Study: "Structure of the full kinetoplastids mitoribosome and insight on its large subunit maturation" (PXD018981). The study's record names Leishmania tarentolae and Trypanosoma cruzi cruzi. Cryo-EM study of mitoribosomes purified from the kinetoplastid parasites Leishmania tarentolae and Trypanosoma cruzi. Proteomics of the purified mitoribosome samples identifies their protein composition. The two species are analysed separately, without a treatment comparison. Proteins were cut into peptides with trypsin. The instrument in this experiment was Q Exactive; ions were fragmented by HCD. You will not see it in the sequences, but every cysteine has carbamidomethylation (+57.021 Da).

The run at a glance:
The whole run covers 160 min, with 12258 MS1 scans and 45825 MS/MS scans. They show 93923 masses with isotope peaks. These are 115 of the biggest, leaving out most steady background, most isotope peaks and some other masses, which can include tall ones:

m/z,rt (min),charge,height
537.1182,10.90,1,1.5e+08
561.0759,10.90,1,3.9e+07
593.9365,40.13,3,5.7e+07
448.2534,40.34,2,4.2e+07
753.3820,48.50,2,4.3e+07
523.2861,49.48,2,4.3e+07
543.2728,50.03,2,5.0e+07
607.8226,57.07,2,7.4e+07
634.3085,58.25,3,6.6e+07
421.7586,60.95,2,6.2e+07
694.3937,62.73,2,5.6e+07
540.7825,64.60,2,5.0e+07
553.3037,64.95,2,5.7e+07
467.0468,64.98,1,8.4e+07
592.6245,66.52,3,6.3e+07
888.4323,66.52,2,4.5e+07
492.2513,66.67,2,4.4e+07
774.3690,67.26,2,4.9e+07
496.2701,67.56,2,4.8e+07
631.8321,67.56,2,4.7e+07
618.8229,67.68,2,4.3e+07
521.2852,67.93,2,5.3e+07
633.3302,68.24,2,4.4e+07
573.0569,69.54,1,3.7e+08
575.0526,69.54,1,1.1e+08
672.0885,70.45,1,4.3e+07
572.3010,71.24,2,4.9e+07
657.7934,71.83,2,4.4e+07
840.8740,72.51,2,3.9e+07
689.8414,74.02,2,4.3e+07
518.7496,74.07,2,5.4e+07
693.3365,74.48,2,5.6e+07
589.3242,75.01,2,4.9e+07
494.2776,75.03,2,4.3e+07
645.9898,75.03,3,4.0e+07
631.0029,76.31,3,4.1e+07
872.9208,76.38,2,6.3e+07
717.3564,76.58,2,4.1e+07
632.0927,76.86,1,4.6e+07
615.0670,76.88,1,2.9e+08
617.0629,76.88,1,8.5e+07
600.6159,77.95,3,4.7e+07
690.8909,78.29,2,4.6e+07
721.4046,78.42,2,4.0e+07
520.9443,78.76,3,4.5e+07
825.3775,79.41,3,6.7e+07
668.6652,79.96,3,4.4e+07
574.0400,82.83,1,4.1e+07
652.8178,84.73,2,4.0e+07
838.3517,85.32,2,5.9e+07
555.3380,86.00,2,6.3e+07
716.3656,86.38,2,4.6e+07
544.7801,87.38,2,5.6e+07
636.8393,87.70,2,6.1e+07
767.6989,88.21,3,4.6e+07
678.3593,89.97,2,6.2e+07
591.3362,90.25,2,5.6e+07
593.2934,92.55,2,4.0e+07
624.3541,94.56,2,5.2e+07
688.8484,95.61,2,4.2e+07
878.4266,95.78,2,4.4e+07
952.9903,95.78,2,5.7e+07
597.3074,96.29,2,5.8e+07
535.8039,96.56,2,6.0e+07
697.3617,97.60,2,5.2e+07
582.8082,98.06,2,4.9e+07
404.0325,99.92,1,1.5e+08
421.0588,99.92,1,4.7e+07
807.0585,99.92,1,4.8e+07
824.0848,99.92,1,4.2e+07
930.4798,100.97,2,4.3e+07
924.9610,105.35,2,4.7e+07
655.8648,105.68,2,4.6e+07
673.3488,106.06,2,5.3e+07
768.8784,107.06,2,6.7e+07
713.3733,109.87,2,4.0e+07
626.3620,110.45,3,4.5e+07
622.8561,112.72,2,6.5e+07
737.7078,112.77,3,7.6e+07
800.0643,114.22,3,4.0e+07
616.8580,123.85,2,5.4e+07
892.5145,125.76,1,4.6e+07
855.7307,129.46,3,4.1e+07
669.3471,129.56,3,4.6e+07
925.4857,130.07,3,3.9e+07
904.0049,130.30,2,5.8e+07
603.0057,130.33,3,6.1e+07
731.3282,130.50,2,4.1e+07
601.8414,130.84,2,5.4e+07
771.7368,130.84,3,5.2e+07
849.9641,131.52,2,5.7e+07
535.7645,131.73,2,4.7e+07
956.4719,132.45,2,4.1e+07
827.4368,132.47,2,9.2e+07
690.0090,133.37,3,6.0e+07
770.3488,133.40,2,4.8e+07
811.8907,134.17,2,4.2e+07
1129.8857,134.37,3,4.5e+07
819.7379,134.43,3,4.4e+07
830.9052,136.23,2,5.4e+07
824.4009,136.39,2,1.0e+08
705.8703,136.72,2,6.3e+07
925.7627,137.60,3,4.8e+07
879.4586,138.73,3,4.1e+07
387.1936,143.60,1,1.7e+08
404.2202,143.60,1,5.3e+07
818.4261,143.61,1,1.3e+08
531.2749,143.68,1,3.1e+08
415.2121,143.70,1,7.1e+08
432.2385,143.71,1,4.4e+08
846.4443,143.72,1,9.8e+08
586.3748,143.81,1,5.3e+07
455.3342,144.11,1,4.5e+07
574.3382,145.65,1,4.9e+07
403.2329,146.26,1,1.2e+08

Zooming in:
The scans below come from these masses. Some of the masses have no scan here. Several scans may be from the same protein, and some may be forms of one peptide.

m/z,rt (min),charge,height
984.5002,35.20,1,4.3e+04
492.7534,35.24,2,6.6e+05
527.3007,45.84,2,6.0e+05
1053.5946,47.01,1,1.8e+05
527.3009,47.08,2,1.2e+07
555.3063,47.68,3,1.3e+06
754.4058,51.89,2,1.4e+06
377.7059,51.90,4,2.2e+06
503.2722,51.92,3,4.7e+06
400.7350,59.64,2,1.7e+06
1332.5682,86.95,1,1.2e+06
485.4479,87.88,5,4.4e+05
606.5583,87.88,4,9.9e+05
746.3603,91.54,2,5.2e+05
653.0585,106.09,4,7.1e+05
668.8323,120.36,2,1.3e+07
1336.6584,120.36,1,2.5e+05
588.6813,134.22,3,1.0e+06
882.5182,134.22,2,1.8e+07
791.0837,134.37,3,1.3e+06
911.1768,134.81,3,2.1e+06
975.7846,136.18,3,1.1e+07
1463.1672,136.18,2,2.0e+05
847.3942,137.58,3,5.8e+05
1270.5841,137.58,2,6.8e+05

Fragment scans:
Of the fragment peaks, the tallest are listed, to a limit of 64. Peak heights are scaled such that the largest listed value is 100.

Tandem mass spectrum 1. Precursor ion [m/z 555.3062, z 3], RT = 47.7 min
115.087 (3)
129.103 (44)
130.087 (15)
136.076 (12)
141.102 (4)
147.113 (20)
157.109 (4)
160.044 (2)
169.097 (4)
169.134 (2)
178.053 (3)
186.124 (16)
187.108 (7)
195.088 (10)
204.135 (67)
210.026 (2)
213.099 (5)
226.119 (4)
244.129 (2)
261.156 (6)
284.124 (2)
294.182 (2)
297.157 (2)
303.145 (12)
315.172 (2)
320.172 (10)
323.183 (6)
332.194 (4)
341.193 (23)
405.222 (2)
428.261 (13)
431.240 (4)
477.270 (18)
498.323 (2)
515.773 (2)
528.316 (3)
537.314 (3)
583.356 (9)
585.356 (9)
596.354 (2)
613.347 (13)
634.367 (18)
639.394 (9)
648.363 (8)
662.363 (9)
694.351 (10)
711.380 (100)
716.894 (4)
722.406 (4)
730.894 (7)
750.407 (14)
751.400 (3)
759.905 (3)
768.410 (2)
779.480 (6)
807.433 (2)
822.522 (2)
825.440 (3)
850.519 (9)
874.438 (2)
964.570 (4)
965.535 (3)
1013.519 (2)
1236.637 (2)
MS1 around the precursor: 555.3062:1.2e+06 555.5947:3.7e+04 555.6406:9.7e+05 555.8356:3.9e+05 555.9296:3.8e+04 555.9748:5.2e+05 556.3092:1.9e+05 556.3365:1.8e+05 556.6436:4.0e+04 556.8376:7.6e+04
Assigned peaks: 147.113 = y1 +K, 204.135 = y2 +G, 341.193 = y3 +H, 537.314 = y5 +PV, 634.367 = y6 +P, 477.270 = y8(2+) +YR, 1236.637 = y11 +PAD, 428.261 = b4, 596.354 = b6 +PA, 711.380 = b7 +D, 874.438 = b8 +Y, 515.773 = b9(2+) +R, 662.363 = b12(2+) +PPV, 730.894 = b13(2+) +H, 129.103 = y1-H2O, 130.087 = y1-NH3, 186.124 = y2-H2O, 187.108 = y2-NH3, 323.183 = y3-H2O, 716.894 = y13-H2O(2+), 694.351 = b7-NH3, 1013.519 = b9-NH3, 141.102 = int PA-CO, 169.097 = int PA, 195.088 = int HG, 284.124 = int PAD, 294.182 = int PPV, 320.172 = int YR, 431.240 = int PPVH, 136.076 = immonium Y
Call: RGTLPADYRPPVHGK
Certainty: 99%
Also possible: none in contention

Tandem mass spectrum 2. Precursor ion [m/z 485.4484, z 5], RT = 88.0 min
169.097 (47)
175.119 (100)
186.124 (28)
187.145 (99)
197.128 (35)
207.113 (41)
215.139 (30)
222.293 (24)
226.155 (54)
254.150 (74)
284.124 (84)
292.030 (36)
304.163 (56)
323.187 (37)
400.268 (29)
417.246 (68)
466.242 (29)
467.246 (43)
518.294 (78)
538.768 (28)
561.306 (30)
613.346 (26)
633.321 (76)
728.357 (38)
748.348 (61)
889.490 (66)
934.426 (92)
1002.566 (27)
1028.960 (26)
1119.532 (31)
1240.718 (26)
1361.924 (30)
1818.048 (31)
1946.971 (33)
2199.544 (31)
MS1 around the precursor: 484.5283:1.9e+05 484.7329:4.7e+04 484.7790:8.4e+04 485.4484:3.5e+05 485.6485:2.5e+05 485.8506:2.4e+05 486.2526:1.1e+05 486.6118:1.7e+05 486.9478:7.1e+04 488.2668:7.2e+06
Assigned peaks: 175.119 = y1 +R, 304.163 = y2 +E, 417.246 = y3 +I, 518.294 = y4 +T, 633.321 = y5 +D, 748.348 = y6 +D, 934.426 = y7 +W, 254.150 = b3-H2O, 284.124 = int PAD
Call: GTLPADYRPPVHGKWDDTIER
Certainty: 90%
Also possible: none in contention

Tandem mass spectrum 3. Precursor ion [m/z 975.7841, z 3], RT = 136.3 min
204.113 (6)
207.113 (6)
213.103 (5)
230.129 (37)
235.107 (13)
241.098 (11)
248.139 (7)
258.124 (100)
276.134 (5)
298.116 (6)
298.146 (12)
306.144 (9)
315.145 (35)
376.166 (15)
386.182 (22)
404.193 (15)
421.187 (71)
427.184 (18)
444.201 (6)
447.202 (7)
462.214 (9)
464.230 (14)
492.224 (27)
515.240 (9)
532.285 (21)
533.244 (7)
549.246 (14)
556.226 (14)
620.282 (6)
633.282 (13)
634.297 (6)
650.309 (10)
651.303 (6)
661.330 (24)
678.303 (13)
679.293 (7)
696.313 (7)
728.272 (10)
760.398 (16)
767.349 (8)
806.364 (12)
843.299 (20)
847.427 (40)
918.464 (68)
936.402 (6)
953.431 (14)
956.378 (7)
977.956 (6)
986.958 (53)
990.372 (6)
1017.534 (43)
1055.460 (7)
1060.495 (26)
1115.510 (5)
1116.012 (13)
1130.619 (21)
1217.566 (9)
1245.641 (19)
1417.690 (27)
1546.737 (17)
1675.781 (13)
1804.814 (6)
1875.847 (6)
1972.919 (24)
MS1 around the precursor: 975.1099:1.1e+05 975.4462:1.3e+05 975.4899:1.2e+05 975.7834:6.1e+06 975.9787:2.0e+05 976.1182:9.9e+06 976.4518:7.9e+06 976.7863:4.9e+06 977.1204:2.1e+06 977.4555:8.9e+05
Assigned peaks: 404.193 = y3 +NDR, 532.285 = y4 +K, 661.330 = y5 +E, 760.398 = y6 +V, 847.427 = y7 +S, 918.464 = y8 +A, 1017.534 = y9 +V, 1130.619 = y10 +I, 1245.641 = y11 +D, 1417.690 = y13 +GD, 1546.737 = y14 +E, 1675.781 = y15 +E, 1804.814 = y16 +E, 1875.847 = y17 +A, 1972.919 = y18 +P, 986.958 = y18(2+), 1060.495 = y19(2+) +F, 1217.566 = y21(2+) +WQ, 258.124 = b2 +WA, 421.187 = b3 +Y, 492.224 = b4 +A, 678.303 = b5 +W, 806.364 = b6 +Q, 953.431 = b7 +F, 386.182 = y3-H2O, 977.956 = y18-H2O(2+), 1115.510 = y20-H2O(2+), 1116.012 = y20-NH3(2+), 936.402 = b7-NH3, 230.129 = a2, 464.230 = a4, 650.309 = a5, 207.113 = int AY-CO, 235.107 = int AY, 248.139 = int QF-CO, 276.134 = int QF, 306.144 = int AYA, 315.145 = int WQ, 427.184 = int PAEE, 462.214 = int WQF, 549.246 = int YAWQ, 556.226 = int PAEEE
Call: WAYAWQFPAEEEGDDIVASVEKNDR
Certainty: 99%
Also possible: none in contention

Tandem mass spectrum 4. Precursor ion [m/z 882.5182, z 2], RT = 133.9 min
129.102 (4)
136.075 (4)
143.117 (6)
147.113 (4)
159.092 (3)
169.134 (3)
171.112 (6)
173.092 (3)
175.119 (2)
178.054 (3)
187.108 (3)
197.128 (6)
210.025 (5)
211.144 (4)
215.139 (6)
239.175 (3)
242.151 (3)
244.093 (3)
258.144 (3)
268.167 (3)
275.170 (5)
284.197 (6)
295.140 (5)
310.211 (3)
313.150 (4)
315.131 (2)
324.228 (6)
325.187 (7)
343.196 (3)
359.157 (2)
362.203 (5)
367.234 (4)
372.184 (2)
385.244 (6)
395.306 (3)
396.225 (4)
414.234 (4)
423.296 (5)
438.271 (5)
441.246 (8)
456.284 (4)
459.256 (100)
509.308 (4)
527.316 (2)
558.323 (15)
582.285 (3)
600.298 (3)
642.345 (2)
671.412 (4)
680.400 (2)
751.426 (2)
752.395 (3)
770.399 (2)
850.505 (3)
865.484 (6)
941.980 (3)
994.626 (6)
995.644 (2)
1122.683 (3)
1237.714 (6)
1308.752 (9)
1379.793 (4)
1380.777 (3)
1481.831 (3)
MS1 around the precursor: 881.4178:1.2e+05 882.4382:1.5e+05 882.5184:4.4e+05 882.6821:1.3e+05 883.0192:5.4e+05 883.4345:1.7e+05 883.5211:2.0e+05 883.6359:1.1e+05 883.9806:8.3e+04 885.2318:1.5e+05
Assigned peaks: 147.113 = y1 +K, 275.170 = y2 +Q, 362.203 = y3 +S, 459.256 = y4 +P, 558.323 = y5 +V, 671.412 = y6 +L, 994.626 = y9 +LPL, 1122.683 = y10 +Q, 1237.714 = y11 +D, 1308.752 = y12 +A, 1379.793 = y13 +A, 171.112 = b2 +GL, 284.197 = b3 +L, 385.244 = b4 +T, 456.284 = b5 +A, 527.316 = b6 +A, 642.345 = b7 +D, 770.399 = b8 +Q, 129.102 = y1-H2O, 258.144 = y2-NH3, 441.246 = y4-H2O, 367.234 = b4-H2O, 438.271 = b5-H2O, 509.308 = b6-H2O, 752.395 = b8-H2O, 865.484 = b9-H2O, 143.117 = a2, 169.134 = int VP-CO, 173.092 = int TA, 197.128 = int VP, 211.144 = int LP, 215.139 = int LT, 242.151 = int QL, 244.093 = int DQ, 295.140 = int PSQ-H2O, 310.211 = int LVP, 313.150 = int PSQ, 315.131 = int ADQ, 324.228 = int LPL, 359.157 = int TAAD, 423.296 = int PLLV
Call: GLLTAADQLPLLVPSQK
Certainty: 99%
Also possible: none in contention

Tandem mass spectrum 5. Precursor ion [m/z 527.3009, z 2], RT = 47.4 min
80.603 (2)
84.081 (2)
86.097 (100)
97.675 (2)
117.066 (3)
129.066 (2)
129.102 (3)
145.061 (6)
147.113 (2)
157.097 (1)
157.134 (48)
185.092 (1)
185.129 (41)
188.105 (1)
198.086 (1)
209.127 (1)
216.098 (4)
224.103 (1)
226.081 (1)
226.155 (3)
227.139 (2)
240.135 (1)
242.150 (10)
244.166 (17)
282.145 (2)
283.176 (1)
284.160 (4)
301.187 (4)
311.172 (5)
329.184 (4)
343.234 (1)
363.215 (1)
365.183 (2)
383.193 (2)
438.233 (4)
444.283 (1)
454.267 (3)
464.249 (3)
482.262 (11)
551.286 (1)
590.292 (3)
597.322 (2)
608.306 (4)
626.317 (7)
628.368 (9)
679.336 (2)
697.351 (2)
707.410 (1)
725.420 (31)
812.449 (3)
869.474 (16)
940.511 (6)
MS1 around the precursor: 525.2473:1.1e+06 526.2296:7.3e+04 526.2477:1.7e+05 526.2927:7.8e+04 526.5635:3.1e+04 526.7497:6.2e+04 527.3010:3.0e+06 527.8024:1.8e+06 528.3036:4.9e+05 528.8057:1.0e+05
Assigned peaks: 147.113 = y1 +K, 244.166 = y2 +P, 343.234 = y3 +V, 444.283 = y4 +T, 628.368 = y6 +PS, 725.420 = y7 +P, 363.215 = y7(2+), 812.449 = y8 +S, 869.474 = y9 +G, 940.511 = y10 +A, 185.129 = b2 +LA, 242.150 = b3 +G, 329.184 = b4 +S, 129.102 = y1-H2O, 226.155 = y2-H2O, 227.139 = y2-NH3, 707.410 = y7-H2O, 311.172 = b4-H2O, 157.134 = a2, 301.187 = a4, 117.066 = int GS-CO, 129.066 = int AG, 145.061 = int GS, 157.097 = int SP-CO, 185.092 = int SP, 198.086 = int AGS-H2O, 216.098 = int AGS, 282.145 = int SPP, 383.193 = int PPST, 482.262 = int PPSTV, 84.081 = immonium K-NH3, 86.097 = immonium L/I
Call: LAGSPPSTVPK
Certainty: 99%
Also possible: none in contention

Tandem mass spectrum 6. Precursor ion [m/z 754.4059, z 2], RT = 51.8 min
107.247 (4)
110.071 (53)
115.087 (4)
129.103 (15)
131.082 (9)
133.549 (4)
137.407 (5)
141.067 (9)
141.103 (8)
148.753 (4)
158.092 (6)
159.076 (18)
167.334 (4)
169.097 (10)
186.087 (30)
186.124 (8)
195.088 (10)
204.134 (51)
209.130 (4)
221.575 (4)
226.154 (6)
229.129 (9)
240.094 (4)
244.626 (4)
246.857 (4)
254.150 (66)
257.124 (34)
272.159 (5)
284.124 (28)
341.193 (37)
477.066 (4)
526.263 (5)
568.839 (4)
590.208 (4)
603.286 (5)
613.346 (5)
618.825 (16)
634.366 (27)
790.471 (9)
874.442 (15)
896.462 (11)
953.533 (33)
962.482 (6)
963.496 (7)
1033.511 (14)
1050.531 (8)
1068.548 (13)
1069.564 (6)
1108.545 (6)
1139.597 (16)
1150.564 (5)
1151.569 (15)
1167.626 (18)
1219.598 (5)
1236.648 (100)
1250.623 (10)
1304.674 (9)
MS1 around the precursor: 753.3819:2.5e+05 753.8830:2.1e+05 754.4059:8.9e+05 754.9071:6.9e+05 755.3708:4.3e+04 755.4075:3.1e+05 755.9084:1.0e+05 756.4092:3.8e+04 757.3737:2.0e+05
Compared with scan 1, the neutral mass is about 156.10 Da lighter. The peaks in common include that scan's y2, y3, y6 and y11. Moved by the same mass: scan 1's b4 to 272.159 (b3 here).
Assigned peaks: 204.134 = y2 +GK, 341.193 = y3 +H, 634.366 = y6 +PPV, 790.471 = y7 +R, 953.533 = y8 +Y, 1139.597 = y10 +AD, 1236.648 = y11 +P, 618.825 = y11(2+), 159.076 = b2 +GT, 272.159 = b3 +L, 874.442 = b8, 1068.548 = b10 +PP, 1167.626 = b11 +V, 1304.674 = b12 +H, 129.103 = y1-H2O, 186.124 = y2-H2O, 141.067 = b2-H2O, 254.150 = b3-H2O, 1050.531 = b10-H2O, 526.263 = b10-NH3(2+), 131.082 = a2, 141.103 = int PA-CO, 169.097 = int PA, 195.088 = int HG, 284.124 = int PAD, 603.286 = int PADYR, 110.071 = immonium H
Call: GTLPADYRPPVHGK
Certainty: 99%
Also possible: none in contention

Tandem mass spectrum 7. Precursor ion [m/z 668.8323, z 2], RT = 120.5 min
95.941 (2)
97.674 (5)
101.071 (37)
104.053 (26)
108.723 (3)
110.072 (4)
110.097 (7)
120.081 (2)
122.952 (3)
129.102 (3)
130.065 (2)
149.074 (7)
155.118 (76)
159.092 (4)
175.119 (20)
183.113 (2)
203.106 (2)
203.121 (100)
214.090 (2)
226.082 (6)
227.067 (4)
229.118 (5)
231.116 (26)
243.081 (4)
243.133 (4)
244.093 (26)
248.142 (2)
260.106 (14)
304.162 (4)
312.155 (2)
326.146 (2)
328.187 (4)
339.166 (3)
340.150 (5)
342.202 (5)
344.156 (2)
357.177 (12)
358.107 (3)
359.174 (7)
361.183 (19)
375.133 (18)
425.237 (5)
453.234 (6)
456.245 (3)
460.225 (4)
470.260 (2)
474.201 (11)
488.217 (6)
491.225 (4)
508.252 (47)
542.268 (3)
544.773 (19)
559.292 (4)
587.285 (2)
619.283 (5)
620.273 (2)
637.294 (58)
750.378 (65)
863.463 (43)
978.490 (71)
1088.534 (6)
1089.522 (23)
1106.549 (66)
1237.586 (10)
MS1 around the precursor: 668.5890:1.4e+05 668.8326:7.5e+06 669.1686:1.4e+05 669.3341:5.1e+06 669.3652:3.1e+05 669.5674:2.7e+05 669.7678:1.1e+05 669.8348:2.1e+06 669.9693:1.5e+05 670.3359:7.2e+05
Assigned peaks: 175.119 = y1 +R, 304.162 = y2 +E, 361.183 = y3 +G, 508.252 = y4 +F, 637.294 = y5 +E, 750.378 = y6 +L, 863.463 = y7 +L, 978.490 = y8 +D, 1106.549 = y9 +Q, 1237.586 = y10 +M, 231.116 = b2 +VM, 359.174 = b3 +Q, 474.201 = b4 +D, 587.285 = b5 +L, 344.156 = y3-NH3, 491.225 = y4-NH3, 619.283 = y5-H2O, 620.273 = y5-NH3, 1088.534 = y9-H2O, 1089.522 = y9-NH3, 544.773 = y9-H2O(2+), 203.121 = a2, 559.292 = a5, 229.118 = int DL, 243.133 = int LE, 244.093 = int QD, 260.106 = int MQ, 342.202 = int DLL, 357.177 = int QDL, 375.133 = int MQD, 470.260 = int QDLL, 488.217 = int MQDL, 101.071 = immonium Q, 104.053 = immonium M, 120.081 = immonium F
Call: VMQDLLEFGER
Certainty: 99%
Also possible: none in contention

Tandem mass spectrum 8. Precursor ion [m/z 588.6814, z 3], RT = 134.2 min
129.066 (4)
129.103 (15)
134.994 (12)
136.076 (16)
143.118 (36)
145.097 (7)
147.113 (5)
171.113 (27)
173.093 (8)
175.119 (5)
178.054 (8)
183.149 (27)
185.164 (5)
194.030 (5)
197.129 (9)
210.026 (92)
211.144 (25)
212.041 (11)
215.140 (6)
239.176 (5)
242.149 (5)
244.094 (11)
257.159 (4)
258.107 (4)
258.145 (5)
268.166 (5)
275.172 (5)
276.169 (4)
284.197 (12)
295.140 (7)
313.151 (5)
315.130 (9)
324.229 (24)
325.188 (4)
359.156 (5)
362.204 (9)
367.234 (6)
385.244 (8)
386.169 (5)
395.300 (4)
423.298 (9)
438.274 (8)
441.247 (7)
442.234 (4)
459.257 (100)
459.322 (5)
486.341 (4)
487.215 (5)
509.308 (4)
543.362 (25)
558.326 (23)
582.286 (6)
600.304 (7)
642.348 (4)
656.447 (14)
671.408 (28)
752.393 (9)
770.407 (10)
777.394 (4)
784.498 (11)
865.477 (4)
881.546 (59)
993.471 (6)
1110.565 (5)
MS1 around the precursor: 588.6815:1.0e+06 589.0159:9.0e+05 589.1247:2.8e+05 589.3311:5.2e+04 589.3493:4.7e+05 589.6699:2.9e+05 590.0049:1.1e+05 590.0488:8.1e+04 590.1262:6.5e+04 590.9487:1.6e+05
Same neutral mass as scan 4, in a different charge state and at about the same time. Recurring here: that scan's b7, b8, y1, y2, y3, y4, y5 and y6.
Assigned peaks: 147.113 = y1 +K, 275.172 = y2 +Q, 362.204 = y3 +S, 459.257 = y4 +P, 558.326 = y5 +V, 671.408 = y6 +L, 784.498 = y7 +L, 881.546 = y8 +P, 171.113 = b2 +GL, 284.197 = b3 +L, 385.244 = b4 +T, 642.348 = b7 +AAD, 770.407 = b8 +Q, 129.103 = y1-H2O, 257.159 = y2-H2O, 258.145 = y2-NH3, 173.093 = y3-NH3(2+), 441.247 = y4-H2O, 442.234 = y4-NH3, 367.234 = b4-H2O, 438.274 = b5-H2O, 509.308 = b6-H2O, 752.393 = b8-H2O, 865.477 = b9-H2O, 143.118 = a2, 183.149 = int LP-CO, 197.129 = int VP, 211.144 = int LP, 215.140 = int LT, 242.149 = int QL, 244.094 = int DQ, 258.107 = int AAD, 295.140 = int PSQ-H2O, 313.151 = int PSQ, 315.130 = int ADQ, 324.229 = int LPL, 359.156 = int TAAD, 386.169 = int AADQ, 423.298 = int PLLV
Call: GLLTAADQLPLLVPSQK
Certainty: 99%
Also possible: none in contention

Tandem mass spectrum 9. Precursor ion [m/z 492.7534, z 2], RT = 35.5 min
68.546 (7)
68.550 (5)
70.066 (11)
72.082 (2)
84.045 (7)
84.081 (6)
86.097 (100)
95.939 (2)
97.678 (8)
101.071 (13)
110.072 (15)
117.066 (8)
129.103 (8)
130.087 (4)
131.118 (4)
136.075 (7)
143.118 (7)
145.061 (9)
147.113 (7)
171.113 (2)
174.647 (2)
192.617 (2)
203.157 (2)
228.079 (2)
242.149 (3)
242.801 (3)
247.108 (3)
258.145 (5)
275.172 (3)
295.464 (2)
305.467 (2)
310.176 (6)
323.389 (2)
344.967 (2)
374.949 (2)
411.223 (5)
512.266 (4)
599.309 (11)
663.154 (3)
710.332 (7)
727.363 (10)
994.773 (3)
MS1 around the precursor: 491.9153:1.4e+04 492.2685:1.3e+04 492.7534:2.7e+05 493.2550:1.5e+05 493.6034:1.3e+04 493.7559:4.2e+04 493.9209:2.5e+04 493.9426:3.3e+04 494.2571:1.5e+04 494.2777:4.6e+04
Assigned peaks: 147.113 = y1 +K, 310.176 = y2 +Y, 411.223 = y3 +T, 512.266 = y4 +T, 599.309 = y5 +S, 727.363 = y6 +Q, 145.061 = b2 +SG, 258.145 = b3 +L, 129.103 = y1-H2O, 130.087 = y1-NH3, 710.332 = y6-NH3, 117.066 = a2, 143.118 = int GL-CO, 171.113 = int GL, 242.149 = int LQ, 84.045 = immonium Q-NH3, 84.081 = immonium K-NH3, 86.097 = immonium L/I, 101.071 = immonium Q, 136.075 = immonium Y
Call: SGLQSTTYK
Certainty: 99%
Also possible: none in contention

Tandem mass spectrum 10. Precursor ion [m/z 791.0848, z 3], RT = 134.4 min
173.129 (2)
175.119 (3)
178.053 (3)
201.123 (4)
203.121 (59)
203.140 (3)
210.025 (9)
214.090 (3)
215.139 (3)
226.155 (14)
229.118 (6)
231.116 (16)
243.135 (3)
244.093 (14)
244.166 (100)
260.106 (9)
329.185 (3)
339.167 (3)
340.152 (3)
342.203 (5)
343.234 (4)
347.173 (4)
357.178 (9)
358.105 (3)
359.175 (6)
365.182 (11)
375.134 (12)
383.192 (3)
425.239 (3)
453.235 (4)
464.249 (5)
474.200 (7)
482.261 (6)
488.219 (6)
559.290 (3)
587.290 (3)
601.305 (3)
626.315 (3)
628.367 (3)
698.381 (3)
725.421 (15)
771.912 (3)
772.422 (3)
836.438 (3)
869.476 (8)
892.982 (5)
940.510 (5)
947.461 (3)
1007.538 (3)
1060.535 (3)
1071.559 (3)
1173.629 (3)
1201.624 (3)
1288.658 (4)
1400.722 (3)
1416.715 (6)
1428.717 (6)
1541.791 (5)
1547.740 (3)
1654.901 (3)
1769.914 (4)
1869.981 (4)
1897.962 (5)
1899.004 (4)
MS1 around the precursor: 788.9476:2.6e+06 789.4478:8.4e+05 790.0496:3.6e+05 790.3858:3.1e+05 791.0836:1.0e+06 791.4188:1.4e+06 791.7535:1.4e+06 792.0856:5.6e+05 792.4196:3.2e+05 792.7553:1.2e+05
Relative to scan 7, the neutral mass is about 1034.58 Da heavier. Recurring here: that scan's b2, b3, b4 and b5.
Assigned peaks: 244.166 = y2 +PK, 343.234 = y3 +V, 628.367 = y6 +PST, 725.421 = y7 +P, 869.476 = y9 +GS, 940.510 = y10 +A, 698.381 = y14(2+), 771.912 = y15(2+) +F, 836.438 = y16(2+) +E, 892.982 = y17(2+) +L, 231.116 = b2 +VM, 359.175 = b3 +Q, 474.200 = b4 +D, 587.290 = b5 +L, 226.155 = y2-H2O, 1541.791 = b14-H2O, 203.121 = a2, 559.290 = a5, 173.129 = int TV-CO, 201.123 = int TV, 215.139 = int LE-CO, 229.118 = int DL, 243.135 = int LE, 244.093 = int QD, 260.106 = int MQ, 329.185 = int LAGS, 339.167 = int GSPP, 342.203 = int DLL, 357.178 = int QDL, 375.134 = int MQD, 383.192 = int PPST, 482.261 = int PPSTV, 488.219 = int MQDL
Call: VMQDLLEFGERLAGSPPSTVPK
Certainty: 99%
Also possible: none in contention

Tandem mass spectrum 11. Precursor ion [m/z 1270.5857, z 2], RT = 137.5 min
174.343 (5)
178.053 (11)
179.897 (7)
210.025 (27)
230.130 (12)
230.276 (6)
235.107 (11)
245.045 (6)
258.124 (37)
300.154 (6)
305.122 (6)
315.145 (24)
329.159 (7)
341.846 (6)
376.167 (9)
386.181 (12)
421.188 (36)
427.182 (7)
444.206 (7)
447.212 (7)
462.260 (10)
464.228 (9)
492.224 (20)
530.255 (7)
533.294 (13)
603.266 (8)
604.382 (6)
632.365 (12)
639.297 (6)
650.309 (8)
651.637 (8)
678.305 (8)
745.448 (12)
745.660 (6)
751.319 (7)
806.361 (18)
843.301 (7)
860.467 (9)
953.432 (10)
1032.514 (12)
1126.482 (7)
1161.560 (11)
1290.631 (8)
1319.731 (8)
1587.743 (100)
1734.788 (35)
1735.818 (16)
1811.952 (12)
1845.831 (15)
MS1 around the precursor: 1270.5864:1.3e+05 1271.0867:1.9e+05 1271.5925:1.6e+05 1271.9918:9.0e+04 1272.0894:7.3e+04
Against scan 3, this peptide measures about 385.17 Da lighter. Recurring here: that scan's b2, b3, b4, b5, b6 and b7. Shifted by that mass: scan 3's y7 to 462.260 (y4 here), y8 to 533.294 (y5 here), y9 to 632.365 (y6 here), y10 to 745.448 (y7 here), y11 to 860.467 (y8 here).
Assigned peaks: 462.260 = y4, 533.294 = y5 +A, 632.365 = y6 +V, 745.448 = y7 +I, 860.467 = y8 +D, 1032.514 = y10 +GD, 1161.560 = y11 +E, 1290.631 = y12 +E, 1587.743 = y15 +PAE, 1734.788 = y16 +F, 258.124 = b2 +WA, 421.188 = b3 +Y, 492.224 = b4 +A, 678.305 = b5 +W, 806.361 = b6 +Q, 953.432 = b7 +F, 1845.831 = y17-NH3, 230.130 = a2, 464.228 = a4, 650.309 = a5, 235.107 = int AY, 315.145 = int WQ, 386.181 = int AWQ, 427.182 = int PAEE
Call: WAYAWQFPAEEEGDDIVASVEK
Certainty: 99%
Also possible: none in contention

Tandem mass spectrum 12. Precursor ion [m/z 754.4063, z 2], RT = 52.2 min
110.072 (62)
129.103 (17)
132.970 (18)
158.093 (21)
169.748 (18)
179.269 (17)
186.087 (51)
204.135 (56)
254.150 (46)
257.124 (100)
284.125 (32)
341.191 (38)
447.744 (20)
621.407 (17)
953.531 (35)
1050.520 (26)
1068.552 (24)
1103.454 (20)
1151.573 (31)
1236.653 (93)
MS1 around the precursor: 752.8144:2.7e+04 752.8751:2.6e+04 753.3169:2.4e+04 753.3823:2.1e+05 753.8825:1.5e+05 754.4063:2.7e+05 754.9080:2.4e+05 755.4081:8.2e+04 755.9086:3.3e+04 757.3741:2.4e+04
The same precursor as scan 6 and at about the same time. The peaks in common include scan 6's b10, y2, y3, y8 and y11.
Assigned peaks: 204.135 = y2 +GK, 341.191 = y3 +H, 953.531 = y8, 1236.653 = y11 +PAD, 1068.552 = b10, 129.103 = y1-H2O, 254.150 = b3-H2O, 284.125 = int PAD, 110.072 = immonium H
Call: GTLPADYRPPVHGK
Certainty: 90%
Also possible: none in contention

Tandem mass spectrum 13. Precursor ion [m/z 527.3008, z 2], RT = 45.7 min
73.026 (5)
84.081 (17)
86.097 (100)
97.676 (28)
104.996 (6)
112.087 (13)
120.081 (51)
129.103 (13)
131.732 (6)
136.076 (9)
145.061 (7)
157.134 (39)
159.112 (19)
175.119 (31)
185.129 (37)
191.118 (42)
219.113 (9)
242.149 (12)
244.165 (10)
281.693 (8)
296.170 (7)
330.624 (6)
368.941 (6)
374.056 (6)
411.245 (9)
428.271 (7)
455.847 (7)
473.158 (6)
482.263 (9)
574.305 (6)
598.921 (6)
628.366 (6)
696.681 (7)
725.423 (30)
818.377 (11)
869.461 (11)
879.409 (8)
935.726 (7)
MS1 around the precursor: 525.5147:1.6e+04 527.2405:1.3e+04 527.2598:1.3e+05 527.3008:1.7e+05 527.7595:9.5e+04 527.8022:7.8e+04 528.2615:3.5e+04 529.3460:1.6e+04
The same precursor as scan 5, but 2 min earlier. Shared peaks include that scan's b2, b3, y2, y6, y7 and y9.
Assigned peaks: 244.165 = y2 +PK, 628.366 = y6, 725.423 = y7 +P, 869.461 = y9 +GS, 185.129 = b2 +LA, 242.149 = b3 +G, 129.103 = y1-H2O, 157.134 = a2, 482.263 = int PPSTV, 84.081 = immonium K-NH3, 86.097 = immonium L/I
Call: LAGSPPSTVPK
Certainty: 99%
Also possible: none in contention

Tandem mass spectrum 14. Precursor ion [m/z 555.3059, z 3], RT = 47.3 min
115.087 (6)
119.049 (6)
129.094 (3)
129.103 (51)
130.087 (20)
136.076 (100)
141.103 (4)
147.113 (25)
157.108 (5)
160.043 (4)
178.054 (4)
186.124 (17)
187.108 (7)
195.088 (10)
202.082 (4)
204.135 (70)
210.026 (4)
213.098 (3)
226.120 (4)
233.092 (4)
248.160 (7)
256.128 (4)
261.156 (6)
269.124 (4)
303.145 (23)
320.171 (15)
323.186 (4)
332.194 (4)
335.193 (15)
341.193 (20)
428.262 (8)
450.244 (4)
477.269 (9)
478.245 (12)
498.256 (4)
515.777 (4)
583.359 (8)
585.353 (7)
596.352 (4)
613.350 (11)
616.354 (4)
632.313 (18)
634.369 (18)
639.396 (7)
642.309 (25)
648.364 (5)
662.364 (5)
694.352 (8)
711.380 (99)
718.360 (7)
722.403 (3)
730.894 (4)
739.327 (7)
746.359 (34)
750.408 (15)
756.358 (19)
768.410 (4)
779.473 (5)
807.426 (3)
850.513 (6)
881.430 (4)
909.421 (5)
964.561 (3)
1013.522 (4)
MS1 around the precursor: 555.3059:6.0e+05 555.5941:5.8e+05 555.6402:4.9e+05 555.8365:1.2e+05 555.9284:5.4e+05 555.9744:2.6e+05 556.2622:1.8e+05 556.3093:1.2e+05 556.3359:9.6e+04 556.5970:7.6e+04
The same precursor as scan 1 and at about the same time. The peaks in common include that scan's b9(2+), b12(2+), b13(2+), y1, y2, y3, y6 and y8(2+).
Assigned peaks: 147.113 = y1 +K, 204.135 = y2 +G, 341.193 = y3 +H, 634.369 = y6 +PPV, 477.269 = y8(2+) +YR, 428.262 = b4, 596.352 = b6 +PA, 711.380 = b7 +D, 515.777 = b9(2+) +YR, 662.364 = b12(2+) +PPV, 730.894 = b13(2+) +H, 129.103 = y1-H2O, 130.087 = y1-NH3, 186.124 = y2-H2O, 187.108 = y2-NH3, 323.186 = y3-H2O, 694.352 = b7-NH3, 1013.522 = b9-NH3, 195.088 = int HG, 136.076 = immonium Y
Call: RGTLPADYRPPVHGK
Certainty: 99%
Also possible: none in contention
Likely also present: YRTGPGNYNSGYSTK, 3+, precursor 555.59. Ions: 248.160 = y2, 320.171 = b2, 335.193 = y3, 478.245 = b4, 498.256 = y4, 632.313 = b6, 642.309 = y6, 746.359 = b7, 756.358 = y7, 909.421 = b8

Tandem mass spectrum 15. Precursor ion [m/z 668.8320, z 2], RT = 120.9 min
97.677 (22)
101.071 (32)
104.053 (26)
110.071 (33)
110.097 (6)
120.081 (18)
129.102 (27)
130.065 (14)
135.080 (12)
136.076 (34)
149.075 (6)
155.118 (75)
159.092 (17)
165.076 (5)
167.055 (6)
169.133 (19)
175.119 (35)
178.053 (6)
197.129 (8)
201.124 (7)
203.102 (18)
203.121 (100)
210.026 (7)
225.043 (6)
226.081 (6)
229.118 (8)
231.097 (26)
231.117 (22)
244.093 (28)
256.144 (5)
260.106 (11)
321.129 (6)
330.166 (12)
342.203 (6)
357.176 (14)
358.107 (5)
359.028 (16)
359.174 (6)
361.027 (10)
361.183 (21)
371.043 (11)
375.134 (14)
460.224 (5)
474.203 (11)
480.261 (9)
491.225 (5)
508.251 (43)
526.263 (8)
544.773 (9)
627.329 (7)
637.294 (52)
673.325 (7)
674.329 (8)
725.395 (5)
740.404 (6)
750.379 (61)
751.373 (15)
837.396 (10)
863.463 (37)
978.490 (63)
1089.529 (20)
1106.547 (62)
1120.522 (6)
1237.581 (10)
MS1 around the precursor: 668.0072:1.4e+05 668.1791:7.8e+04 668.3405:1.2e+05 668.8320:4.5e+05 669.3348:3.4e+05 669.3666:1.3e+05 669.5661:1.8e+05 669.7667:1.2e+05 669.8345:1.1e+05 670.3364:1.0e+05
Same precursor as scan 7 and at about the same time. Shared peaks include scan 7's y3, y4, y5, y6, y7, y8, y9 and y10.
Assigned peaks: 175.119 = y1 +R, 361.183 = y3 +GE, 508.251 = y4 +F, 637.294 = y5 +E, 750.379 = y6 +L, 863.463 = y7 +L, 978.490 = y8 +D, 1106.547 = y9 +Q, 1237.581 = y10 +M, 231.117 = b2 +VM, 359.174 = b3 +Q, 474.203 = b4 +D, 491.225 = y4-NH3, 1089.529 = y9-NH3, 544.773 = y9-H2O(2+), 203.121 = a2, 201.124 = int DL-CO, 229.118 = int DL, 244.093 = int QD, 260.106 = int MQ, 342.203 = int DLL, 357.176 = int QDL, 375.134 = int MQD, 101.071 = immonium Q, 104.053 = immonium M, 120.081 = immonium F
Call: VMQDLLEFGER
Certainty: 99%
Also possible: none in contention

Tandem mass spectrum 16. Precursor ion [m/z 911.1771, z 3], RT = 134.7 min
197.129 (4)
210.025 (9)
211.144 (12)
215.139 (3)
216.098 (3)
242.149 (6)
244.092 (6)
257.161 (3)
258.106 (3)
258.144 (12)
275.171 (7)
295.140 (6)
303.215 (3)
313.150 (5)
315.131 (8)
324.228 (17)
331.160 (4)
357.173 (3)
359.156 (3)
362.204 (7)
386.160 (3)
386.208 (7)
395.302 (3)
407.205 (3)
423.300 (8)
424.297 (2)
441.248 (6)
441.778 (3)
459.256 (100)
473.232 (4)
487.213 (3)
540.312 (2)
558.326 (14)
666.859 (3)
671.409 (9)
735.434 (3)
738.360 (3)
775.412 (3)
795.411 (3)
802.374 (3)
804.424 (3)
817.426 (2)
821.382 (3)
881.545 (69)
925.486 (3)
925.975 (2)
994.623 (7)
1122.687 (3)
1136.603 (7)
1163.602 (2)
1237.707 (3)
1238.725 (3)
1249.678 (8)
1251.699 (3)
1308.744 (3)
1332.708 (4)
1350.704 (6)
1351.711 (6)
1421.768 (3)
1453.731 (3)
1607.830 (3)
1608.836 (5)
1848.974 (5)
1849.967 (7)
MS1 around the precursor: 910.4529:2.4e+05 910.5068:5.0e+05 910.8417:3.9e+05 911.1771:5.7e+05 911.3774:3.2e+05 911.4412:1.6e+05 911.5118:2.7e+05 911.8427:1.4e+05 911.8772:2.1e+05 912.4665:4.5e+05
Assigned peaks: 275.171 = y2 +QK, 362.204 = y3 +S, 459.256 = y4 +P, 558.326 = y5 +V, 671.409 = y6 +L, 881.545 = y8 +PL, 994.623 = y9 +L, 1122.687 = y10 +Q, 1237.707 = y11 +D, 1308.744 = y12 +A, 258.144 = b3 +SGL, 386.208 = b4 +Q, 473.232 = b5 +S, 1136.603 = b11, 1249.678 = b12 +L, 1350.704 = b13 +T, 1421.768 = b14 +A, 1607.830 = b16 +AD, 804.424 = b16(2+), 1848.974 = b18 +QL, 257.161 = y2-H2O, 441.248 = y4-H2O, 540.312 = y5-H2O, 821.382 = b8-NH3, 1332.708 = b13-H2O, 666.859 = b13-H2O(2+), 795.411 = b16-H2O(2+), 197.129 = int VP, 211.144 = int LP, 215.139 = int LT, 216.098 = int QS, 242.149 = int LQ, 244.092 = int DQ, 258.106 = int AAD, 295.140 = int PSQ-H2O, 313.150 = int PSQ, 315.131 = int ADQ, 324.228 = int LPL, 359.156 = int TAAD, 423.300 = int PLLV, 1351.711 = b13 iso1, 1608.836 = b16 iso1, 1849.967 = b18 iso1
Call: SGLQSTTYKGLLTAADQLPLLVPSQK isolated at M+2
Certainty: 99%
Also possible: none in contention

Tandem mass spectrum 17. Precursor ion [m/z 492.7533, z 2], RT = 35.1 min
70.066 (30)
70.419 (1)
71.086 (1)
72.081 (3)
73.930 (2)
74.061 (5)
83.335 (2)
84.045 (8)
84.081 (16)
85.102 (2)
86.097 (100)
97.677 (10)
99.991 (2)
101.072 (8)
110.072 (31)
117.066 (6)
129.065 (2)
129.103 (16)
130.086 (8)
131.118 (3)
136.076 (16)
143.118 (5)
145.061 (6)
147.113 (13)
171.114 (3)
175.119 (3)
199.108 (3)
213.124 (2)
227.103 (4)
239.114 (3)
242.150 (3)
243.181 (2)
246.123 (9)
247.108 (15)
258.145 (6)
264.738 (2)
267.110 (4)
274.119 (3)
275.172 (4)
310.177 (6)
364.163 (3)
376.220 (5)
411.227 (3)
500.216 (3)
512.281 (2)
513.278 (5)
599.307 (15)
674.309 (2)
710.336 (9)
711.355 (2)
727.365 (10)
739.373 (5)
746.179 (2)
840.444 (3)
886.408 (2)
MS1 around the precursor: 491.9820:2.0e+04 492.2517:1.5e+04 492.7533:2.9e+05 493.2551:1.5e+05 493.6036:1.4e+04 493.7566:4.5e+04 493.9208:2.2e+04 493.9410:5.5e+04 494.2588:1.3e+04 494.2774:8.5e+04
Same precursor as scan 9 and at about the same time. Recurring here: scan 9's b2, b3, y1, y2, y3, y5 and y6.
Assigned peaks: 147.113 = y1 +K, 310.177 = y2 +Y, 411.227 = y3 +T, 599.307 = y5 +ST, 727.365 = y6 +Q, 840.444 = y7 +L, 145.061 = b2 +SG, 258.145 = b3 +L, 129.103 = y1-H2O, 130.086 = y1-NH3, 710.336 = y6-NH3, 117.066 = a2, 143.118 = int GL-CO, 171.114 = int GL, 242.150 = int LQ, 74.061 = immonium T, 84.045 = immonium Q-NH3, 84.081 = immonium K-NH3, 86.097 = immonium L/I, 101.072 = immonium Q, 136.076 = immonium Y
Call: SGLQSTTYK
Certainty: 99%
Also possible: none in contention

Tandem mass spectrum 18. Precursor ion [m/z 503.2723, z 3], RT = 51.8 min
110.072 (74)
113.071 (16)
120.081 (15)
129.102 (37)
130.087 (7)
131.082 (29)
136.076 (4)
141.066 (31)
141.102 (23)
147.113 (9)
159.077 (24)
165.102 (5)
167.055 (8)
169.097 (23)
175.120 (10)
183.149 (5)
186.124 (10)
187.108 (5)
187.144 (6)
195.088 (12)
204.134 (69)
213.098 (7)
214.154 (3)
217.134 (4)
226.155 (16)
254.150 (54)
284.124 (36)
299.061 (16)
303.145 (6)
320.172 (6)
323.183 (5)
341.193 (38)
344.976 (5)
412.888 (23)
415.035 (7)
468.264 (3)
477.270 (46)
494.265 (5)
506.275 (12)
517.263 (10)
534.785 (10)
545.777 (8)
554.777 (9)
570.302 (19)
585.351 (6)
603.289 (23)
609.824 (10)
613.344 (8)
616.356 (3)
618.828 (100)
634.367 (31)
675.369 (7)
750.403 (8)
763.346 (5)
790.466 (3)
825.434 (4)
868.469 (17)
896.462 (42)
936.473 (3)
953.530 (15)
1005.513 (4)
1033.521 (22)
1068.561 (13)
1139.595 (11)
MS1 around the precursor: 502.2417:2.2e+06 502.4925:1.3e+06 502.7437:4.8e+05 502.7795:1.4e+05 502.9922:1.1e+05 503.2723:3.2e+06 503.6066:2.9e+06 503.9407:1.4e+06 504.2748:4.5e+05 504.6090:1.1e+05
The same neutral mass as scan 6, at another charge and at about the same time. Shared peaks include scan 6's b2, y2, y3, y6, y7, y8, y10 and y11(2+).
Assigned peaks: 147.113 = y1 +K, 204.134 = y2 +G, 341.193 = y3 +H, 634.367 = y6 +PPV, 790.466 = y7 +R, 953.530 = y8 +Y, 477.270 = y8(2+), 1139.595 = y10 +AD, 570.302 = y10(2+), 618.828 = y11(2+) +P, 412.888 = y11(3+), 675.369 = y12(2+) +L, 159.077 = b2 +GT, 129.102 = y1-H2O, 130.087 = y1-NH3, 186.124 = y2-H2O, 187.108 = y2-NH3, 323.183 = y3-H2O, 609.824 = y11-H2O(2+), 141.066 = b2-H2O, 254.150 = b3-H2O, 131.082 = a2, 141.102 = int PA-CO, 169.097 = int PA, 195.088 = int HG, 284.124 = int PAD, 320.172 = int YR, 603.289 = int PADYR, 110.072 = immonium H, 136.076 = immonium Y
Call: GTLPADYRPPVHGK
Certainty: 99%
Also possible: none in contention

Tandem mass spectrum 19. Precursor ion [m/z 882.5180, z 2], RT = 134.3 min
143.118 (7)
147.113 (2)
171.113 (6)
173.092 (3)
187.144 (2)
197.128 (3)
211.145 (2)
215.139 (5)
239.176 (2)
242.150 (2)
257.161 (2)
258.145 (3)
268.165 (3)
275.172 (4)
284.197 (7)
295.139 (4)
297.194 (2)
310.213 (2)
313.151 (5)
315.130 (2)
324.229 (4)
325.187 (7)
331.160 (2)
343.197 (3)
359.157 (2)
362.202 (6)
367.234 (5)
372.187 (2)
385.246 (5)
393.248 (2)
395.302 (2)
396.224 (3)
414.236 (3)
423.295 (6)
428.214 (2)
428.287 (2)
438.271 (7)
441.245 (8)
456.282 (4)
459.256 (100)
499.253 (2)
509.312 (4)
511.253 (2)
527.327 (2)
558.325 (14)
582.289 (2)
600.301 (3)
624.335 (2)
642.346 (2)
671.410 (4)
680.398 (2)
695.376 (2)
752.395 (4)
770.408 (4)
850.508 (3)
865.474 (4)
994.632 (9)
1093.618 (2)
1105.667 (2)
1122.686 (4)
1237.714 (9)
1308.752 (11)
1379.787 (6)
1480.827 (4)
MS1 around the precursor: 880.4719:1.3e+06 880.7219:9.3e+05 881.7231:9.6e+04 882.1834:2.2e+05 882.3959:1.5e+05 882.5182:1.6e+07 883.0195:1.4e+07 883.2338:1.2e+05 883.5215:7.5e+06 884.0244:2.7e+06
The same precursor as scan 4 and at about the same time. Recurring here: that scan's y4, y5, y6, y9, y10, y11, y12 and y13.
Assigned peaks: 147.113 = y1 +K, 275.172 = y2 +Q, 362.202 = y3 +S, 459.256 = y4 +P, 558.325 = y5 +V, 671.410 = y6 +L, 994.632 = y9 +LPL, 1122.686 = y10 +Q, 1237.714 = y11 +D, 1308.752 = y12 +A, 1379.787 = y13 +A, 1480.827 = y14 +T, 171.113 = b2 +GL, 284.197 = b3 +L, 385.246 = b4 +T, 456.282 = b5 +A, 642.346 = b7 +AD, 770.408 = b8 +Q, 1093.618 = b11 +LPL, 257.161 = y2-H2O, 258.145 = y2-NH3, 441.245 = y4-H2O, 1105.667 = y10-NH3, 367.234 = b4-H2O, 438.271 = b5-H2O, 509.312 = b6-H2O, 624.335 = b7-H2O, 752.395 = b8-H2O, 865.474 = b9-H2O, 143.118 = a2, 428.287 = a5, 173.092 = int TA, 187.144 = int LT-CO, 197.128 = int VP, 211.145 = int LP, 215.139 = int LT, 242.150 = int QL, 295.139 = int PSQ-H2O, 310.213 = int LVP, 313.151 = int PSQ, 315.130 = int ADQ, 324.229 = int LPL, 359.157 = int TAAD, 423.295 = int PLLV, 428.214 = int ADQL
Call: GLLTAADQLPLLVPSQK
Certainty: 99%
Also possible: none in contention

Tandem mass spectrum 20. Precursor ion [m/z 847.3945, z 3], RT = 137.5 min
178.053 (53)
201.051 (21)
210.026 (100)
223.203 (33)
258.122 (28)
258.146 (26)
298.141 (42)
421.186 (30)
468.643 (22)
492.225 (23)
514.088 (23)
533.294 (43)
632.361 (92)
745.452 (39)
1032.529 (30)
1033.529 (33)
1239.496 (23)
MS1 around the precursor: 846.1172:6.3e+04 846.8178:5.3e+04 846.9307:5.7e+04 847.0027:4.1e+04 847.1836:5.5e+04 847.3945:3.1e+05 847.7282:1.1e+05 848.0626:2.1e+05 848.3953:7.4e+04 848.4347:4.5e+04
The same neutral mass as scan 11, in a different charge state and at about the same time. Recurring here: that scan's b2, b3, b4, y5, y6, y7 and y10.
Assigned peaks: 533.294 = y5, 632.361 = y6 +V, 745.452 = y7 +I, 1032.529 = y10 +GDD, 258.122 = b2 +WA, 421.186 = b3 +Y, 492.225 = b4 +A, 258.146 = y2-H2O, 298.141 = int PAE, 1033.529 = y10 iso1
Call: WAYAWQFPAEEEGDDIVASVEK
Certainty: 90%
Also possible: none in contention

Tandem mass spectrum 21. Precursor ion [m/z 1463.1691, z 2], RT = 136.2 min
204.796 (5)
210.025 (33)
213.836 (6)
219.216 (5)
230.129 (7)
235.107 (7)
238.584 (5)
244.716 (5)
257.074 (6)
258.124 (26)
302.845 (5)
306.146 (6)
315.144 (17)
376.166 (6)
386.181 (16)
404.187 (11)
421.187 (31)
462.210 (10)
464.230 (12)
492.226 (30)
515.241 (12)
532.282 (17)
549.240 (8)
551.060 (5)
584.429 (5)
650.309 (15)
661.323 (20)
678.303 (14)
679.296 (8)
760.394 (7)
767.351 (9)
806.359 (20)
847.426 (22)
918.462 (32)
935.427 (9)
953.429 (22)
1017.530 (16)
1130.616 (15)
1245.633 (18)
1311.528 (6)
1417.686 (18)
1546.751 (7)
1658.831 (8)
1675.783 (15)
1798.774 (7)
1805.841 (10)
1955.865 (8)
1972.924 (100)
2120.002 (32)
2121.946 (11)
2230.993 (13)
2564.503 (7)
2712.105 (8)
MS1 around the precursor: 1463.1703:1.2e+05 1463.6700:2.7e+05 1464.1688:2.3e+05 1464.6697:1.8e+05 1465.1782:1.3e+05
Same neutral mass as scan 3, in a different charge state and at about the same time. The peaks in common include scan 3's y8, y9, y10, y11, y13, y14, y15 and y18.
Assigned peaks: 404.187 = y3 +NDR, 532.282 = y4 +K, 661.323 = y5 +E, 760.394 = y6 +V, 847.426 = y7 +S, 918.462 = y8 +A, 1017.530 = y9 +V, 1130.616 = y10 +I, 1245.633 = y11 +D, 1417.686 = y13 +GD, 1546.751 = y14 +E, 1675.783 = y15 +E, 1972.924 = y18 +PAE, 2120.002 = y19 +F, 258.124 = b2 +WA, 421.187 = b3 +Y, 492.226 = b4 +A, 678.303 = b5 +W, 806.359 = b6 +Q, 953.429 = b7 +F, 386.181 = y3-H2O, 1955.865 = y18-NH3, 2230.993 = y20-NH3, 935.427 = b7-H2O, 230.129 = a2, 464.230 = a4, 650.309 = a5, 235.107 = int AY, 306.146 = int AYA, 315.144 = int WQ, 462.210 = int WQF
Call: WAYAWQFPAEEEGDDIVASVEKNDR
Certainty: 99%
Also possible: none in contention

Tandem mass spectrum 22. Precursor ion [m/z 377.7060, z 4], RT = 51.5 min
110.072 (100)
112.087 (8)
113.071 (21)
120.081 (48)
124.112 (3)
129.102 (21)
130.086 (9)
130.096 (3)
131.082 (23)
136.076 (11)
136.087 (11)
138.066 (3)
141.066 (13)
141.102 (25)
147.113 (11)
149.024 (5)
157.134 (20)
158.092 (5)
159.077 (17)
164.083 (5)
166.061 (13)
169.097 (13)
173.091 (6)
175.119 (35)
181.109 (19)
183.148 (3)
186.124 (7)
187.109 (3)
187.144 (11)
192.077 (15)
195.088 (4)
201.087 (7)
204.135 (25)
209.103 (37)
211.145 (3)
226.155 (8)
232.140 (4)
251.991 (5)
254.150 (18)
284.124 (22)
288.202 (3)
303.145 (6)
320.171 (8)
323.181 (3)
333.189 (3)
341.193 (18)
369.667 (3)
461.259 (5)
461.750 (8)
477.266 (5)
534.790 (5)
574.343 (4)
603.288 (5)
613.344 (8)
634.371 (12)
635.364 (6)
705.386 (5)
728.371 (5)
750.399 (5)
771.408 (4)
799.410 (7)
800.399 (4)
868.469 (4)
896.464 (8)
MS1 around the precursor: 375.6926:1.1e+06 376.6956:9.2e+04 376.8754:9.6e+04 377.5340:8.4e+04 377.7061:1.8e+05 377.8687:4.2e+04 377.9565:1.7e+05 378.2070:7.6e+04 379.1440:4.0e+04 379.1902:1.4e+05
Same neutral mass as scan 18, in a different charge state and at about the same time. Recurring here: scan 18's b2, y1, y2, y3, y6 and y8(2+).
Assigned peaks: 147.113 = y1 +K, 204.135 = y2 +G, 341.193 = y3 +H, 634.371 = y6 +PPV, 477.266 = y8(2+) +YR, 534.790 = y9(2+) +D, 159.077 = b2 +GT, 129.102 = y1-H2O, 130.086 = y1-NH3, 186.124 = y2-H2O, 187.109 = y2-NH3, 323.181 = y3-H2O, 141.066 = b2-H2O, 254.150 = b3-H2O, 131.082 = a2, 284.124 = int PAD, 603.288 = int PADYR, 110.072 = immonium H, 112.087 = immonium R-NH3, 136.076 = immonium Y
Call: GTLPADYRPPVHGK
Certainty: 99%
Also possible: none in contention

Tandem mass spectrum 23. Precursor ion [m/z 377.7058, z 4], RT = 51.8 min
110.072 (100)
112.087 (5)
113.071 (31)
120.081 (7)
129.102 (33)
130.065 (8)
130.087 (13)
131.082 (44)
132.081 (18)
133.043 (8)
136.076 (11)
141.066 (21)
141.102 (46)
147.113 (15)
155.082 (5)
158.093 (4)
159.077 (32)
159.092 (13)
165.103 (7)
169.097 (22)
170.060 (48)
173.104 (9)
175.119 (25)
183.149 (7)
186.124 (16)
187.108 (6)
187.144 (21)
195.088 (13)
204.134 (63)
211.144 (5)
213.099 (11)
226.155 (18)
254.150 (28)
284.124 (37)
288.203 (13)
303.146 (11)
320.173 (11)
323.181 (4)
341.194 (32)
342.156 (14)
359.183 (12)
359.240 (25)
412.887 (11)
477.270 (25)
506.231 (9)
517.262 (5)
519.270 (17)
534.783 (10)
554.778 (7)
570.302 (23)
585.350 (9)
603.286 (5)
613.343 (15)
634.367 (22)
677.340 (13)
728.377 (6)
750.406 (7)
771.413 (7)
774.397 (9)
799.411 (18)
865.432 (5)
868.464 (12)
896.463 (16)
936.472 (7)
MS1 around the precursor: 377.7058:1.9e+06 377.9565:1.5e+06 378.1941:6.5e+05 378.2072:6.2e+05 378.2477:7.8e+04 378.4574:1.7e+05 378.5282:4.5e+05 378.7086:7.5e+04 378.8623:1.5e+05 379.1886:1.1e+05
Same precursor as scan 22 and at about the same time. Shared peaks include scan 22's b2, y1, y2, y3, y6 and y8(2+).
Assigned peaks: 147.113 = y1 +K, 204.134 = y2 +G, 341.194 = y3 +H, 634.367 = y6 +PPV, 477.270 = y8(2+) +YR, 570.302 = y10(2+) +AD, 412.887 = y11(3+) +P, 159.077 = b2 +GT, 129.102 = y1-H2O, 130.087 = y1-NH3, 186.124 = y2-H2O, 187.108 = y2-NH3, 323.181 = y3-H2O, 141.066 = b2-H2O, 254.150 = b3-H2O, 131.082 = a2, 141.102 = int PA-CO, 169.097 = int PA, 183.149 = int LP-CO, 195.088 = int HG, 211.144 = int LP, 284.124 = int PAD, 320.173 = int YR, 603.286 = int PADYR, 110.072 = immonium H, 112.087 = immonium R-NH3, 136.076 = immonium Y
Call: GTLPADYRPPVHGK
Certainty: 99%
Also possible: none in contention

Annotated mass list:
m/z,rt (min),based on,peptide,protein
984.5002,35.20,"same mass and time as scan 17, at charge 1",SGLQSTTYK,Pentacotripeptide-repeat region of PRORP domain-containing protein (A0A640KET7)
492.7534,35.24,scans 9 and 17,SGLQSTTYK,Pentacotripeptide-repeat region of PRORP domain-containing protein (A0A640KET7)
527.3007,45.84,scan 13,LAGSPPSTVPK,Pentacotripeptide-repeat region of PRORP domain-containing protein (A0A640KET7)
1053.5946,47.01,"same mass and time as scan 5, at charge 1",LAGSPPSTVPK,Pentacotripeptide-repeat region of PRORP domain-containing protein (A0A640KET7)
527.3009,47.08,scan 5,LAGSPPSTVPK,Pentacotripeptide-repeat region of PRORP domain-containing protein (A0A640KET7)
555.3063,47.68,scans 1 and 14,RGTLPADYRPPVHGK,Pentacotripeptide-repeat region of PRORP domain-containing protein (A0A640KET7)
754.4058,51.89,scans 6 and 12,GTLPADYRPPVHGK,Pentacotripeptide-repeat region of PRORP domain-containing protein (A0A640KET7)
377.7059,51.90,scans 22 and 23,GTLPADYRPPVHGK,Pentacotripeptide-repeat region of PRORP domain-containing protein (A0A640KET7)
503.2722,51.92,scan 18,GTLPADYRPPVHGK,Pentacotripeptide-repeat region of PRORP domain-containing protein (A0A640KET7)
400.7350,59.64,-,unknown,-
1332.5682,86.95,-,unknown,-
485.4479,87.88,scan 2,GTLPADYRPPVHGKWDDTIER,Pentacotripeptide-repeat region of PRORP domain-containing protein (A0A640KET7)
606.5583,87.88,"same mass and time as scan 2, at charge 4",GTLPADYRPPVHGKWDDTIER,Pentacotripeptide-repeat region of PRORP domain-containing protein (A0A640KET7)
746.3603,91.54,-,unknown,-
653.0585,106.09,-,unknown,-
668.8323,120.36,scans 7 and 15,VMQDLLEFGER,Pentacotripeptide-repeat region of PRORP domain-containing protein (A0A640KET7)
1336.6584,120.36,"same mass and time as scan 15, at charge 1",VMQDLLEFGER,Pentacotripeptide-repeat region of PRORP domain-containing protein (A0A640KET7)
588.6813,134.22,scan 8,GLLTAADQLPLLVPSQK,Pentacotripeptide-repeat region of PRORP domain-containing protein (A0A640KET7)
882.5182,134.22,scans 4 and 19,GLLTAADQLPLLVPSQK,Pentacotripeptide-repeat region of PRORP domain-containing protein (A0A640KET7)
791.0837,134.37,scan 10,VMQDLLEFGERLAGSPPSTVPK,Pentacotripeptide-repeat region of PRORP domain-containing protein (A0A640KET7)
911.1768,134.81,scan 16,SGLQSTTYKGLLTAADQLPLLVPSQK isolated at M+2,Pentacotripeptide-repeat region of PRORP domain-containing protein (A0A640KET7)
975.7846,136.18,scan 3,WAYAWQFPAEEEGDDIVASVEKNDR,Pentacotripeptide-repeat region of PRORP domain-containing protein (A0A640KET7)
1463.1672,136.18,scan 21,WAYAWQFPAEEEGDDIVASVEKNDR,Pentacotripeptide-repeat region of PRORP domain-containing protein (A0A640KET7)
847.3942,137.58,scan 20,WAYAWQFPAEEEGDDIVASVEK,Pentacotripeptide-repeat region of PRORP domain-containing protein (A0A640KET7)
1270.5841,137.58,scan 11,WAYAWQFPAEEEGDDIVASVEK,Pentacotripeptide-repeat region of PRORP domain-containing protein (A0A640KET7)

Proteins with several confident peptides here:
- Scans 1, 2, 3, 4, 5, 6, 7, 8, 9, 10, 11, 12, 13, 14, 15, 16, 17, 18, 19, 20, 21, 22 and 23: 11 peptides of Pentacotripeptide-repeat region of PRORP domain-containing protein (LtaPh_2017200, A0A640KET7). These scans cover residues 45-139 of its 1018 residues.